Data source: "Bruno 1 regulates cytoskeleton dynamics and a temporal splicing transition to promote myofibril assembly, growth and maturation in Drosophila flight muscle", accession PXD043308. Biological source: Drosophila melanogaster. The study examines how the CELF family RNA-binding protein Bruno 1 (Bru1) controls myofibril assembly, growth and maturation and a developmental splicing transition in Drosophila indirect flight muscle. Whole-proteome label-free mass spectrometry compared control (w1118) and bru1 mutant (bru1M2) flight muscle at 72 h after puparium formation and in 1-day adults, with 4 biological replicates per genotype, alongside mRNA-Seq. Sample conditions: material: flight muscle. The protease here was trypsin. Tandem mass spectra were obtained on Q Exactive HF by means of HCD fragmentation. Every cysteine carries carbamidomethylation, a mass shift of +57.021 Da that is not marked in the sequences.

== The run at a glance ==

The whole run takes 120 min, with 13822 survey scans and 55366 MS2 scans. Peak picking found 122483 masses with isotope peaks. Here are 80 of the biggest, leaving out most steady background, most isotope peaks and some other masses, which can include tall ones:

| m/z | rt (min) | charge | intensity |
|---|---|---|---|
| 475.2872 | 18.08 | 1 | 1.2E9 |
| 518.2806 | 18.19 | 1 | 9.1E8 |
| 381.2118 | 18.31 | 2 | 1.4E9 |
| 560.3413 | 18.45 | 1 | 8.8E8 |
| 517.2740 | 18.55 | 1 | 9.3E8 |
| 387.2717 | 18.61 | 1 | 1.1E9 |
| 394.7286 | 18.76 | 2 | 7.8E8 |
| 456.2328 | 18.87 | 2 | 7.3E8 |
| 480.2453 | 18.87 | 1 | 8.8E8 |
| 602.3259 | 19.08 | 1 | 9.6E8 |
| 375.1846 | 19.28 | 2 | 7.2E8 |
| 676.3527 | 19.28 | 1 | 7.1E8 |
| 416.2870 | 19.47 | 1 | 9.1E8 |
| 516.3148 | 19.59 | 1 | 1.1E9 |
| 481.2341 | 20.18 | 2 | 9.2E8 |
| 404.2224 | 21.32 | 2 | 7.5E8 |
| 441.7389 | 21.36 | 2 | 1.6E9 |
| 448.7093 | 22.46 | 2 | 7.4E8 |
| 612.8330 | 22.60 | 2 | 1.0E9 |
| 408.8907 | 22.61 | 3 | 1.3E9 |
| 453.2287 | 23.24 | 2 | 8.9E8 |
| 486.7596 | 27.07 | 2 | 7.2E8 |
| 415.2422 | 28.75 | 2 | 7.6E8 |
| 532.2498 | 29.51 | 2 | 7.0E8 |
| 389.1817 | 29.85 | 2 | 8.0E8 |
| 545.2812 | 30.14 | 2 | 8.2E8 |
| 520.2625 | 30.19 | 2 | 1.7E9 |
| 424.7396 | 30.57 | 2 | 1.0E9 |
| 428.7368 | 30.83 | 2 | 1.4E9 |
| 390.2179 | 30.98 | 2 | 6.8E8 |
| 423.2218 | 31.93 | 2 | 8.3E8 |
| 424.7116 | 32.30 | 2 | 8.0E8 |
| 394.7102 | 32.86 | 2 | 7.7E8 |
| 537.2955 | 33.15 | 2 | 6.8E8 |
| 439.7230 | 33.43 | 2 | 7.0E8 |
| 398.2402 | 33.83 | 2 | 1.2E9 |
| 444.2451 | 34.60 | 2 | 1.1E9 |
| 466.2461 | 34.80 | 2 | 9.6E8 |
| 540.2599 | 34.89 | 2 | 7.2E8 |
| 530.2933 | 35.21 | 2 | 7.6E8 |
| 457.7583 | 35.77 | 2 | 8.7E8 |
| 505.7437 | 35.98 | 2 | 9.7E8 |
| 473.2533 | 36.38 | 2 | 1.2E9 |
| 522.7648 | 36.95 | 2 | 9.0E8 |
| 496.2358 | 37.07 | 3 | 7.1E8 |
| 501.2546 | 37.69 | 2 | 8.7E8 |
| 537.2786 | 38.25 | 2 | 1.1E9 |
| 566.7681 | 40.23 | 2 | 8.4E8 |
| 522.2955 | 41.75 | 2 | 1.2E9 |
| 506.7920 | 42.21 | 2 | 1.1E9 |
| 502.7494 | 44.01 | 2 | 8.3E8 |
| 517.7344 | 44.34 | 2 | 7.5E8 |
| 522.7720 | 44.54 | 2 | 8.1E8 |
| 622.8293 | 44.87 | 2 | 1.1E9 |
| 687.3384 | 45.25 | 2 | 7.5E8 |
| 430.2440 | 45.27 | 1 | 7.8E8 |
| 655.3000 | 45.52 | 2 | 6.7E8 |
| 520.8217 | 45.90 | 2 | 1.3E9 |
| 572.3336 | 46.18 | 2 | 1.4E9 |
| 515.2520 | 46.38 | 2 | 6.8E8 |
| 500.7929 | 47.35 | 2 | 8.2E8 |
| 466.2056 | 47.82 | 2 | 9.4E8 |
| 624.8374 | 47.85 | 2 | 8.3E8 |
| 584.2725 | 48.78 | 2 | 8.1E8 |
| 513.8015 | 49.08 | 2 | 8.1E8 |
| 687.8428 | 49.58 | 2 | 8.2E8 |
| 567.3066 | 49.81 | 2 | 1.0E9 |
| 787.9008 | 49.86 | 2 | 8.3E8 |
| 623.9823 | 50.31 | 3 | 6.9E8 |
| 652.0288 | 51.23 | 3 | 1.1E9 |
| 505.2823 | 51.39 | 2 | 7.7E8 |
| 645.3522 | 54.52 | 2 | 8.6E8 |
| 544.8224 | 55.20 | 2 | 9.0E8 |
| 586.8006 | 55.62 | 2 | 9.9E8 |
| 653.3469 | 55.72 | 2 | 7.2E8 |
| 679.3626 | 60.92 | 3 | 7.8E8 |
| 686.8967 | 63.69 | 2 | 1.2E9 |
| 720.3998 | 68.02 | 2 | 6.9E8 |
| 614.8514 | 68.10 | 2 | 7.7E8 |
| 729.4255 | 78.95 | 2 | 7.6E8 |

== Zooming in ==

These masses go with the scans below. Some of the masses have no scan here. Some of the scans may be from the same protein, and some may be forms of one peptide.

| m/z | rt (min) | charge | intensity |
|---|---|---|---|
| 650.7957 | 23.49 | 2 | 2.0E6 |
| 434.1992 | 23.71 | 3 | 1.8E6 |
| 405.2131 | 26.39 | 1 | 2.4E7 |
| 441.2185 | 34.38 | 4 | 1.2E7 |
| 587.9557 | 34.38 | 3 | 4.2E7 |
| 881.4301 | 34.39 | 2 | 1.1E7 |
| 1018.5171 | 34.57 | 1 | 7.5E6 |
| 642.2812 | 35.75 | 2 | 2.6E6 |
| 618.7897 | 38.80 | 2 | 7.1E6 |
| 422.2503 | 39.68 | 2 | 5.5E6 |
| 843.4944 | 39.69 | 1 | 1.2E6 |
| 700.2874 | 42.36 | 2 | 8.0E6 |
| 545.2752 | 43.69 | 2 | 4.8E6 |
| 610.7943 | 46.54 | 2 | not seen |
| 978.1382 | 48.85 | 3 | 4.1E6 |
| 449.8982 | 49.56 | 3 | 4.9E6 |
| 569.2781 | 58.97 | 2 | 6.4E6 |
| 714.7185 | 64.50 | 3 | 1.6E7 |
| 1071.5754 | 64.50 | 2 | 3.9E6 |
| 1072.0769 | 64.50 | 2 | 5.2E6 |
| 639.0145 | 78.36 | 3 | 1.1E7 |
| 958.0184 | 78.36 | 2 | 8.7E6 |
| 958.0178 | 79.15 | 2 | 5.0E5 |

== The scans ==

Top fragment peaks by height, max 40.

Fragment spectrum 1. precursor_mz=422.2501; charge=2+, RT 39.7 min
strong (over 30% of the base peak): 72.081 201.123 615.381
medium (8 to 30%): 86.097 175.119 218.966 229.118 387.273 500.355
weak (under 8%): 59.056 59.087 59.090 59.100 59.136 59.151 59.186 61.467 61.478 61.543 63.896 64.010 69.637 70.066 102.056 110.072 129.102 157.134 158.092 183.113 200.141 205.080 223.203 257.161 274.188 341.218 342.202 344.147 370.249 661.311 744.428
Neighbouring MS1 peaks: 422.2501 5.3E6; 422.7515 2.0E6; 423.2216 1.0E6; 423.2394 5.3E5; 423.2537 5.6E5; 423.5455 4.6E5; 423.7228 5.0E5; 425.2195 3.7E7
Ranked matches:
  VEDIIVR [99%]
Protein: Z band alternatively spliced PDZ-motif protein 67, isoform G (Zasp67, Q9VT49)
Interpreted peaks: 72.08 -> imm V, 86.10 -> imm L/I, 102.06 -> imm E, 158.09 -> y1-NH3, 175.12 -> y1, 201.12 -> a2, 229.12 -> b2, 257.16 -> y2-NH3, 274.19 -> y2, 342.20 -> int. DII, 344.15 -> b3, 370.25 -> y3-NH3, 387.27 -> y3, 500.36 -> y4, 615.38 -> y5, 744.43 -> y6

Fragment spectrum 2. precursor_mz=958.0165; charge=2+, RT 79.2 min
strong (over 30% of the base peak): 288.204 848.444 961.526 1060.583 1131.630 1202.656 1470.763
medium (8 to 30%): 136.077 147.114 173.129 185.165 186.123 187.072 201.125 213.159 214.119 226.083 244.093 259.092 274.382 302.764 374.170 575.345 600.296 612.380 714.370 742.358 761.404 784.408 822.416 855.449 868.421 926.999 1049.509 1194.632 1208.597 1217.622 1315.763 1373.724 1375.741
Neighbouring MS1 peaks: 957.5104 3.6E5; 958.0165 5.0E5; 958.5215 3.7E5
Ranked matches:
  LVEEEIAAVLSGESEVLK [99%]
Protein: Z band alternatively spliced PDZ-motif protein 67, isoform G (Zasp67, Q9VT49)
Interpreted peaks: 147.11 -> y1, 173.13 -> int. LS-CO, 185.17 -> a2, 187.07 -> int. GE, 201.13 -> int. LS, 213.16 -> b2, 259.09 -> int. EE, 575.35 -> y5, 600.30 -> b5, 761.40 -> y7, 784.41 -> b7, 848.44 -> y8, 855.45 -> b8, 961.53 -> y9, 1060.58 -> y10, 1131.63 -> y11, 1202.66 -> y12, 1315.76 -> y13

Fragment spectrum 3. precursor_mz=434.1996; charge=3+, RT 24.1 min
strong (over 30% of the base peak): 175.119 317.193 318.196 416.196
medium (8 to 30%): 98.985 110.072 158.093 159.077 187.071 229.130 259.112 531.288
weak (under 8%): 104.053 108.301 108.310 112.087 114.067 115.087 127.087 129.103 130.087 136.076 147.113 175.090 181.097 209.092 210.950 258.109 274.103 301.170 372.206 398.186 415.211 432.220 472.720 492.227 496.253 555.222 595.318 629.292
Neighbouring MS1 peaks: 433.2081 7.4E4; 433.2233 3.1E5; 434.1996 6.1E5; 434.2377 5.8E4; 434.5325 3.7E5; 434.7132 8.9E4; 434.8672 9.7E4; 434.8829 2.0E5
Ranked matches:
  QPMSEVHSEEK [90%]
Protein: Z band alternatively spliced PDZ-motif protein 67, isoform G (Zasp67, Q9VT49)
Interpreted peaks: 104.05 -> imm M, 110.07 -> imm H, 129.10 -> y1-H2O, 130.09 -> y1-NH3, 147.11 -> y1, 209.09 -> b2-NH3, 472.72 -> y8^2, 492.23 -> y4, 555.22 -> b5-H2O, 629.29 -> y5

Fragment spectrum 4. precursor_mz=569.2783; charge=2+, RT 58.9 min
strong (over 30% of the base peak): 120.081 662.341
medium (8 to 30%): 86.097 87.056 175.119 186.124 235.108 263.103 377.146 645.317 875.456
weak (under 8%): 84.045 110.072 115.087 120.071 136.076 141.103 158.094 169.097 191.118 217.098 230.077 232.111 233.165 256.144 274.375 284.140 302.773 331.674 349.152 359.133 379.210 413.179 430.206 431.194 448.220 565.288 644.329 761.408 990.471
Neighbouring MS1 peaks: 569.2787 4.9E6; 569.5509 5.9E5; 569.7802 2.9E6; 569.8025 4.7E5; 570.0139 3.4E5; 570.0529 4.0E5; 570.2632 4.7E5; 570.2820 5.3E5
Ranked matches:
  FDNVPWGFR [99%]
Protein: Z band alternatively spliced PDZ-motif protein 67, isoform G (Zasp67, Q9VT49)
Interpreted peaks: 87.06 -> imm N, 120.08 -> imm F, 158.09 -> y1-NH3, 175.12 -> y1, 230.08 -> int. DN, 235.11 -> a2, 256.14 -> int. PW-CO, 263.10 -> b2, 284.14 -> int. PW, 331.67 -> y5^2, 349.15 -> a3, 359.13 -> b3-H2O, 377.15 -> b3, 379.21 -> y3, 565.29 -> y4, 645.32 -> y5-NH3, 662.34 -> y5, 761.41 -> y6, 875.46 -> y7, 990.47 -> y8

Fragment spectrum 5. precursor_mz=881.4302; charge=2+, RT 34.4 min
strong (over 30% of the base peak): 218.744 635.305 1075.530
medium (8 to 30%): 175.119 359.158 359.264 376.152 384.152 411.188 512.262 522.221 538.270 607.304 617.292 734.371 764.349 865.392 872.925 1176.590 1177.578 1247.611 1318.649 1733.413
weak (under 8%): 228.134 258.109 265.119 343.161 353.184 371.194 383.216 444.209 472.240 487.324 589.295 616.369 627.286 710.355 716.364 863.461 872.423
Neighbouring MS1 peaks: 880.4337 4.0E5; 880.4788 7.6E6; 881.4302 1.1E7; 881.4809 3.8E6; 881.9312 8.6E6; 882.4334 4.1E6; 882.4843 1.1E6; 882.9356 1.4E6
Ranked matches:
  INDTAATPLTHDEAHR [99%]
Protein: Z band alternatively spliced PDZ-motif protein 67, isoform G (Zasp67, Q9VT49)
Interpreted peaks: 175.12 -> y1, 228.13 -> b2, 343.16 -> b3, 359.16 -> int. DTAA, 383.22 -> y3, 444.21 -> b4, 512.26 -> y4, 538.27 -> y9^2, 617.29 -> b12-NH3^2, 627.29 -> y5, 710.36 -> y13^2, 764.35 -> y6, 865.39 -> y7, 872.42 -> parent-H2O^2, 872.93 -> parent-NH3^2, 1075.53 -> y9, 1176.59 -> y10, 1247.61 -> y11, 1318.65 -> y12

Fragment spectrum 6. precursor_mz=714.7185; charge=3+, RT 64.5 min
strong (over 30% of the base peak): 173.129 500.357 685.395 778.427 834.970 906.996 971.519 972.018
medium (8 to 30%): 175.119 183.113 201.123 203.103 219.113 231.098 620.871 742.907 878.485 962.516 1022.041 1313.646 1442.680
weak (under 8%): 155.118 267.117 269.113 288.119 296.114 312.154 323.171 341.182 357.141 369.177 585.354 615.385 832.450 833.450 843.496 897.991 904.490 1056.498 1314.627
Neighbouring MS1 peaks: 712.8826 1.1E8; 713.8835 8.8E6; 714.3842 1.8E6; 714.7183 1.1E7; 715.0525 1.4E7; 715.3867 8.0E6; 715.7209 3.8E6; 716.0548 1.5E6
Against scan 1, this peptide measures about 1298.65 Da heavier. Shared peaks include that scan's y1, y4 and y5.
Ranked matches:
  VTEGSIADEAGLRVEDIIVR [99%]
Protein: Z band alternatively spliced PDZ-motif protein 67, isoform G (Zasp67, Q9VT49)
Interpreted peaks: 173.13 -> a2, 175.12 -> y1, 183.11 -> b2-H2O, 201.12 -> b2, 203.10 -> int. TE-CO, 231.10 -> int. TE, 288.12 -> int. TEG, 312.15 -> b3-H2O, 369.18 -> b4-H2O, 500.36 -> y4, 585.35 -> y10^2, 615.39 -> y5, 620.87 -> y11^2, 685.40 -> y12^2, 742.91 -> y13^2, 778.43 -> y14^2, 834.97 -> y15^2, 843.50 -> y7, 878.49 -> y16^2, 897.99 -> y17-H2O^2, 907.00 -> y17^2, 962.52 -> y18-H2O^2, 971.52 -> y18^2, 972.02 -> y18^2+i, 1022.04 -> y19^2

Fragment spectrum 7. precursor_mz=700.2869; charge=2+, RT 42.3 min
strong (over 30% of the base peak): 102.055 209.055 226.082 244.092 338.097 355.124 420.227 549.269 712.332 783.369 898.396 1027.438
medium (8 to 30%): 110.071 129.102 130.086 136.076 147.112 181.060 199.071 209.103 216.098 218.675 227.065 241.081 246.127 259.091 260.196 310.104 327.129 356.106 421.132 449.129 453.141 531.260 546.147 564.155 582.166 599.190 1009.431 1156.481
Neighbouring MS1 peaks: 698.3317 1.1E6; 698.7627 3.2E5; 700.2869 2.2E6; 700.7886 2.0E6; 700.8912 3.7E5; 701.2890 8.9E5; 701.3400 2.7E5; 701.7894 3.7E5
Ranked matches:
  ENEEDAYECLK [99%]
Protein: Z band alternatively spliced PDZ-motif protein 67, isoform G (Zasp67, Q9VT49)
Interpreted peaks: 102.06 -> a1, 129.10 -> y1-H2O, 130.09 -> y1-NH3, 136.08 -> imm Y, 147.11 -> y1, 216.10 -> a2, 226.08 -> b2-H2O, 227.07 -> b2-NH3, 241.08 -> int. EE-H2O, 244.09 -> b2, 259.09 -> int. EE, 260.20 -> y2, 355.12 -> b3-H2O, 356.11 -> b3-NH3, 420.23 -> y3, 453.14 -> int. YEC, 531.26 -> y4-H2O, 549.27 -> y4, 599.19 -> b5-H2O, 712.33 -> y5, 783.37 -> y6, 898.40 -> y7, 1009.43 -> y8-H2O, 1027.44 -> y8, 1156.48 -> y9

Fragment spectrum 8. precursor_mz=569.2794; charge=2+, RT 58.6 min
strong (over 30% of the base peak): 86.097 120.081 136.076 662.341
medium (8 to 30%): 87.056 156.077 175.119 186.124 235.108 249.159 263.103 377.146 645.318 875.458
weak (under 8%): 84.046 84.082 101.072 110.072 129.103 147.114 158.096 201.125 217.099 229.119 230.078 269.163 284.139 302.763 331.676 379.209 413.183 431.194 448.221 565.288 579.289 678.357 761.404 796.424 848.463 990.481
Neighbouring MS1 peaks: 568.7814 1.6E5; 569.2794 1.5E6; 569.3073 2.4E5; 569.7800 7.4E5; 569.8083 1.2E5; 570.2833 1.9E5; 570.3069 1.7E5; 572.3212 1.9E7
The same precursor as scan 4 and at about the same time. Shared peaks include scan 4's y1, y3, y4, y5, y5^2, y6, y7 and y8.
Ranked matches:
  FDNVPWGFR [99%]
Protein: Z band alternatively spliced PDZ-motif protein 67, isoform G (Zasp67, Q9VT49)
Interpreted peaks: 87.06 -> imm N, 120.08 -> imm F, 175.12 -> y1, 230.08 -> int. DN, 235.11 -> a2, 263.10 -> b2, 284.14 -> int. PW, 331.68 -> y5^2, 377.15 -> b3, 379.21 -> y3, 565.29 -> y4, 645.32 -> y5-NH3, 662.34 -> y5, 761.40 -> y6, 875.46 -> y7, 990.48 -> y8

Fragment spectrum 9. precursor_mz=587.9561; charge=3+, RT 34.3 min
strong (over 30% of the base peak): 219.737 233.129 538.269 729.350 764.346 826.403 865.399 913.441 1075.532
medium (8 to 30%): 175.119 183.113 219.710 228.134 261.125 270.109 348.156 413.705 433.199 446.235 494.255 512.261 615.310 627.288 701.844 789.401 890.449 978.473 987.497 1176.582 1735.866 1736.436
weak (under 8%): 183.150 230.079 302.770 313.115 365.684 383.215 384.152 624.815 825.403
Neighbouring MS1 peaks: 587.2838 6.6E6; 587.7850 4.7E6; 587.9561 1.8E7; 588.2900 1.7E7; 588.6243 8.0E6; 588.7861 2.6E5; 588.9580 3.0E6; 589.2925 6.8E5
The same neutral mass as scan 5, in a different charge state and at about the same time. Shared peaks include that scan's y3, y4, y5, y6, y7, y9, y9^2 and y10.
Ranked matches:
  INDTAATPLTHDEAHR [99%]
Protein: Z band alternatively spliced PDZ-motif protein 67, isoform G (Zasp67, Q9VT49)
Interpreted peaks: 175.12 -> y1, 228.13 -> b2, 230.08 -> int. ND, 383.22 -> y3, 433.20 -> y7^2, 494.26 -> y4-H2O, 512.26 -> y4, 538.27 -> y9^2, 615.31 -> y11-H2O^2, 627.29 -> y5, 701.84 -> y13-NH3^2, 764.35 -> y6, 865.40 -> y7, 978.47 -> y8, 1075.53 -> y9, 1176.58 -> y10

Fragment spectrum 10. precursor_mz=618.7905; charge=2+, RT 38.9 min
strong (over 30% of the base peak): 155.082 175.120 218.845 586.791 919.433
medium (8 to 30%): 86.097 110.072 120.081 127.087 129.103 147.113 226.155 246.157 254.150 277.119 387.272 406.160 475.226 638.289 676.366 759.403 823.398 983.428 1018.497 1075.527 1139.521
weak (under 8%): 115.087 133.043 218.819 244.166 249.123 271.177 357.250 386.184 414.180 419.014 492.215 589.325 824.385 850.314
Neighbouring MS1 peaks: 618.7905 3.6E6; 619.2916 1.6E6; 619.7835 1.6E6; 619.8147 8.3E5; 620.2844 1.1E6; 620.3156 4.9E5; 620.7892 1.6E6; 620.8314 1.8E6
Ranked matches:
  PGVCM[+15.9949]SSDVLR [99%]
Protein: Z band alternatively spliced PDZ-motif protein 67, isoform G (Zasp67, Q9VT49)
Interpreted peaks: 86.10 -> imm L/I, 127.09 -> a2, 133.04 -> imm C(cam), 155.08 -> b2, 175.12 -> y1, 226.16 -> a3, 254.15 -> b3, 271.18 -> y2-NH3, 386.18 -> a4, 387.27 -> y3, 414.18 -> b4, 492.22 -> y8^2, 586.79 -> parent-CH4SO^2, 589.33 -> y5, 676.37 -> y6, 759.40 -> y7-CH4SO, 823.40 -> y7, 850.31 -> b8, 919.43 -> y8-CH4SO, 983.43 -> y8, 1018.50 -> y9-CH4SO, 1075.53 -> y10-CH4SO, 1139.52 -> y10

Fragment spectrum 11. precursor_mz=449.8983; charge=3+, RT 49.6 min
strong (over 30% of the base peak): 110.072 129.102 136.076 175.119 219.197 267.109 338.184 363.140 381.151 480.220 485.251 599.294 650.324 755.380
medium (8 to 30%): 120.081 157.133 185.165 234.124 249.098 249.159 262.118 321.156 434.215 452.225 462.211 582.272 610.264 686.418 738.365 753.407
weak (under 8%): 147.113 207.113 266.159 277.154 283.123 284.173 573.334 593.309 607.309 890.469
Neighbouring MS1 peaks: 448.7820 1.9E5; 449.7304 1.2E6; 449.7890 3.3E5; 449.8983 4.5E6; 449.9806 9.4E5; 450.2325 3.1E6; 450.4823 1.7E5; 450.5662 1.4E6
Ranked matches:
  EHNVLGVNFYR [99%]
Protein: Z band alternatively spliced PDZ-motif protein 67, isoform G (Zasp67, Q9VT49)
Interpreted peaks: 110.07 -> imm H, 120.08 -> imm F, 136.08 -> imm Y, 175.12 -> y1, 234.12 -> int. NF-CO, 249.10 -> b2-H2O, 262.12 -> int. NF, 267.11 -> b2, 321.16 -> y2-NH3, 338.18 -> y2, 363.14 -> b3-H2O, 381.15 -> b3, 452.23 -> a4, 462.21 -> b4-H2O, 480.22 -> b4, 485.25 -> y3, 582.27 -> y4-NH3, 593.31 -> b5, 599.29 -> y4, 650.32 -> b6, 755.38 -> y6

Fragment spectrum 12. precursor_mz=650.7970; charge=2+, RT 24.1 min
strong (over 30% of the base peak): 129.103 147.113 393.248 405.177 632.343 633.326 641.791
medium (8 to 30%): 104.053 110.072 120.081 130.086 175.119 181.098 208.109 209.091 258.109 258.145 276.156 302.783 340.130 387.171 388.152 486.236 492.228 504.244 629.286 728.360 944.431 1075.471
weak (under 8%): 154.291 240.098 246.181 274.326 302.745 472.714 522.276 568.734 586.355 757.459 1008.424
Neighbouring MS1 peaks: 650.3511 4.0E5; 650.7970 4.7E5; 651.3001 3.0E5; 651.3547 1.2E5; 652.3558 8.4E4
The same neutral mass as scan 3, at another charge and at about the same time. The peaks in common include that scan's y1, y4, y5 and y8^2.
Ranked matches:
  QPMSEVHSEEK [99%]
Protein: Z band alternatively spliced PDZ-motif protein 67, isoform G (Zasp67, Q9VT49)
Interpreted peaks: 104.05 -> imm M, 110.07 -> imm H, 129.10 -> y1-H2O, 130.09 -> y1-NH3, 147.11 -> y1, 208.11 -> b2-H2O, 209.09 -> b2-NH3, 258.15 -> y2-H2O, 276.16 -> y2, 340.13 -> b3-NH3, 405.18 -> b7^2, 472.71 -> y8^2, 492.23 -> y4, 568.73 -> b10-H2O^2, 629.29 -> y5, 641.79 -> parent-H2O^2, 728.36 -> y6, 944.43 -> y8, 1008.42 -> b9-NH3, 1075.47 -> y9

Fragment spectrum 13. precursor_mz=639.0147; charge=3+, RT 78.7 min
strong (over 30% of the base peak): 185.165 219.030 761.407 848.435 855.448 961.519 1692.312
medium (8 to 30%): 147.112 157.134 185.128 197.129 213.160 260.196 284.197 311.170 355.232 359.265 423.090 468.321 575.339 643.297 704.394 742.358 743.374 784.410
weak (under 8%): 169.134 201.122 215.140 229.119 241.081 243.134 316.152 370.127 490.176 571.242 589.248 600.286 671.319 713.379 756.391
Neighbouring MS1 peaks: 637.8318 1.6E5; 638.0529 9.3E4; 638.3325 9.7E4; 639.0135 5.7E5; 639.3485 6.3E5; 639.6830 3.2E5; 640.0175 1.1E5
The same neutral mass as scan 2, at another charge. The peaks in common include that scan's b5, b7, b8, y1, y5, y7, y8 and y9.
Ranked matches:
  LVEEEIAAVLSGESEVLK [99%]
Protein: Z band alternatively spliced PDZ-motif protein 67, isoform G (Zasp67, Q9VT49)
Interpreted peaks: 147.11 -> y1, 157.13 -> int. IA-CO, 185.13 -> int. IA, 185.17 -> a2, 201.12 -> int. LS, 213.16 -> b2, 215.14 -> int. EI-CO, 229.12 -> int. VE, 243.13 -> int. EI, 260.20 -> y2, 284.20 -> int. AVL, 316.15 -> int. SEV, 355.23 -> int. IAAV, 359.27 -> y3, 575.34 -> y5, 600.29 -> b5, 713.38 -> b6, 761.41 -> y7, 784.41 -> b7, 848.44 -> y8, 855.45 -> b8, 961.52 -> y9

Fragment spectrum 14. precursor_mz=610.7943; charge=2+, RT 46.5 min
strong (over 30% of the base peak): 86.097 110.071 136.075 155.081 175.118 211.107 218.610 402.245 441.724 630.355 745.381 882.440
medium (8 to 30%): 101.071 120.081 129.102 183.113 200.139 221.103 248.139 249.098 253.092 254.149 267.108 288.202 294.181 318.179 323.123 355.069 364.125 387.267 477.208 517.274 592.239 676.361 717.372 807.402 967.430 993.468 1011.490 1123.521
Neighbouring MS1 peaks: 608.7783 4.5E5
Against scan 10, the neutral mass is about 15.99 Da lighter. Shared peaks include scan 10's b2, b3, y1, y3 and y6. Moved by the same mass: that scan's y7 to 807.40, y8 to 967.43, y10 to 1123.52.
Ranked matches:
  PGVCMSSDVLR [99%]
Protein: Z band alternatively spliced PDZ-motif protein 67, isoform G (Zasp67, Q9VT49)
Interpreted peaks: 86.10 -> imm L/I, 155.08 -> b2, 175.12 -> y1, 254.15 -> b3, 288.20 -> y2, 387.27 -> y3, 676.36 -> y6, 807.40 -> y7, 967.43 -> y8, 1123.52 -> y10

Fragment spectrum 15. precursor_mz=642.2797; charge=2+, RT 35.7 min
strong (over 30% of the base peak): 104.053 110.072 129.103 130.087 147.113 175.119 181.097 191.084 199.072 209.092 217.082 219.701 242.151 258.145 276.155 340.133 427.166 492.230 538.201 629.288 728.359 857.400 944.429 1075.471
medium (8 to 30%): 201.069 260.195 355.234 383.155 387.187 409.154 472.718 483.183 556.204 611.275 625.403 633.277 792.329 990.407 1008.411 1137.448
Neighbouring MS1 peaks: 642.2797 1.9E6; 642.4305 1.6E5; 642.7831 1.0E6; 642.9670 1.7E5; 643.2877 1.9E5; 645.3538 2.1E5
Compared with scan 3, this peptide measures about 17.03 Da lighter. Shared peaks include scan 3's y1, y4, y5 and y8^2.
Ranked matches:
  [-17.0265]-QPMSEVHSEEK [99%]
Protein: Z band alternatively spliced PDZ-motif protein 67, isoform G (Zasp67, Q9VT49)
Interpreted peaks: 104.05 -> imm M, 110.07 -> imm H, 129.10 -> y1-H2O, 130.09 -> y1-NH3, 147.11 -> y1, 181.10 -> a2, 191.08 -> b2-H2O, 199.07 -> int. SE-H2O, 209.09 -> b2, 217.08 -> int. SE, 258.15 -> y2-H2O, 276.16 -> y2, 340.13 -> b3, 387.19 -> y3-H2O, 409.15 -> b4-H2O, 427.17 -> b4, 472.72 -> y8^2, 483.18 -> int. HSEE, 492.23 -> y4, 538.20 -> b5-H2O, 556.20 -> b5, 611.28 -> y5-H2O, 629.29 -> y5, 633.28 -> parent-H2O^2, 728.36 -> y6, 792.33 -> b7, 857.40 -> y7, 944.43 -> y8, 990.41 -> b9-H2O, 1008.41 -> b9, 1075.47 -> y9, 1137.45 -> b10

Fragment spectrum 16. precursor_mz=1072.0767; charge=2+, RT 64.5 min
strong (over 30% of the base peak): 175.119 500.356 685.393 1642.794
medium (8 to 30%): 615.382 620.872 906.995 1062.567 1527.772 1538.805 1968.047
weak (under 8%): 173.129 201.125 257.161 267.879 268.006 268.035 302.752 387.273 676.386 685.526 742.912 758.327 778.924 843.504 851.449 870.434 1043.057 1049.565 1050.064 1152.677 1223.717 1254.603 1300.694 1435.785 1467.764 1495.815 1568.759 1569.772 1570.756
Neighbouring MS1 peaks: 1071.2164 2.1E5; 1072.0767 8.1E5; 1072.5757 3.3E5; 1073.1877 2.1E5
Ranked matches:
  VTEGSIADEAGLRVEDIIVR isolated at M+1 [99%]
Protein: Z band alternatively spliced PDZ-motif protein 67, isoform G (Zasp67, Q9VT49)
Interpreted peaks: 173.13 -> a2, 175.12 -> y1, 201.13 -> b2, 257.16 -> y2-NH3, 387.27 -> y3, 500.36 -> y4, 615.38 -> y5, 620.87 -> y11^2, 676.39 -> y12-H2O^2, 685.39 -> y12^2, 742.91 -> y13^2, 843.50 -> y7, 907.00 -> y17^2, 1062.57 -> parent-H2O^2, 1152.68 -> y10-NH3, 1223.72 -> y11-NH3, 1467.76 -> y13-NH3, 1527.77 -> b15, 1538.81 -> y14-NH3, 1642.79 -> b16, 1968.05 -> b19

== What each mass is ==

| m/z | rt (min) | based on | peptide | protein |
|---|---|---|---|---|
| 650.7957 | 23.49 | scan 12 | QPMSEVHSEEK | Zasp67 |
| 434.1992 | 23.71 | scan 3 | QPMSEVHSEEK | Zasp67 |
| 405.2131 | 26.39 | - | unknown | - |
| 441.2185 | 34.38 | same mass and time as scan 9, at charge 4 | INDTAATPLTHDEAHR | Zasp67 |
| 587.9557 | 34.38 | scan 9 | INDTAATPLTHDEAHR | Zasp67 |
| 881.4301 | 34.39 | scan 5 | INDTAATPLTHDEAHR | Zasp67 |
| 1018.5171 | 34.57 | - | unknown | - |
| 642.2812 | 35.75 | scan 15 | [-17.0265]-QPMSEVHSEEK | Zasp67 |
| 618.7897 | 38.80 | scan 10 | PGVCM[+15.9949]SSDVLR | Zasp67 |
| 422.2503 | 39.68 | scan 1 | VEDIIVR | Zasp67 |
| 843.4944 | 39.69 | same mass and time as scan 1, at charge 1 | VEDIIVR | Zasp67 |
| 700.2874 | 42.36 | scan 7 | ENEEDAYECLK | Zasp67 |
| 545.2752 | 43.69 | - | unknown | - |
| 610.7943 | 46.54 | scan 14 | PGVCMSSDVLR | Zasp67 |
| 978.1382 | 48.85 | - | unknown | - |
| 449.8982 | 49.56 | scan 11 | EHNVLGVNFYR | Zasp67 |
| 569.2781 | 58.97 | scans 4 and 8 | FDNVPWGFR | Zasp67 |
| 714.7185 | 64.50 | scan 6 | VTEGSIADEAGLRVEDIIVR | Zasp67 |
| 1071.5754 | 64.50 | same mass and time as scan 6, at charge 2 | VTEGSIADEAGLRVEDIIVR | Zasp67 |
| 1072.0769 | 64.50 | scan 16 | VTEGSIADEAGLRVEDIIVR isolated at M+1 | Zasp67 |
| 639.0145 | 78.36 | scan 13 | LVEEEIAAVLSGESEVLK | Zasp67 |
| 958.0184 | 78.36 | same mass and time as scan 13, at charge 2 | LVEEEIAAVLSGESEVLK | Zasp67 |
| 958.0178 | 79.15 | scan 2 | LVEEEIAAVLSGESEVLK | Zasp67 |

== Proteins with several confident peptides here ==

- Scans 1, 2, 3, 4, 5, 6, 7, 8, 9, 10, 11, 12, 13, 14, 15 and 16: 9 peptides of Z band alternatively spliced PDZ-motif protein 67, isoform G (Zasp67, Q9VT49). These scans cover residues 10-18, 34-69, 85-95, 166-176, 220-248 and 253-263 of its 730 residues.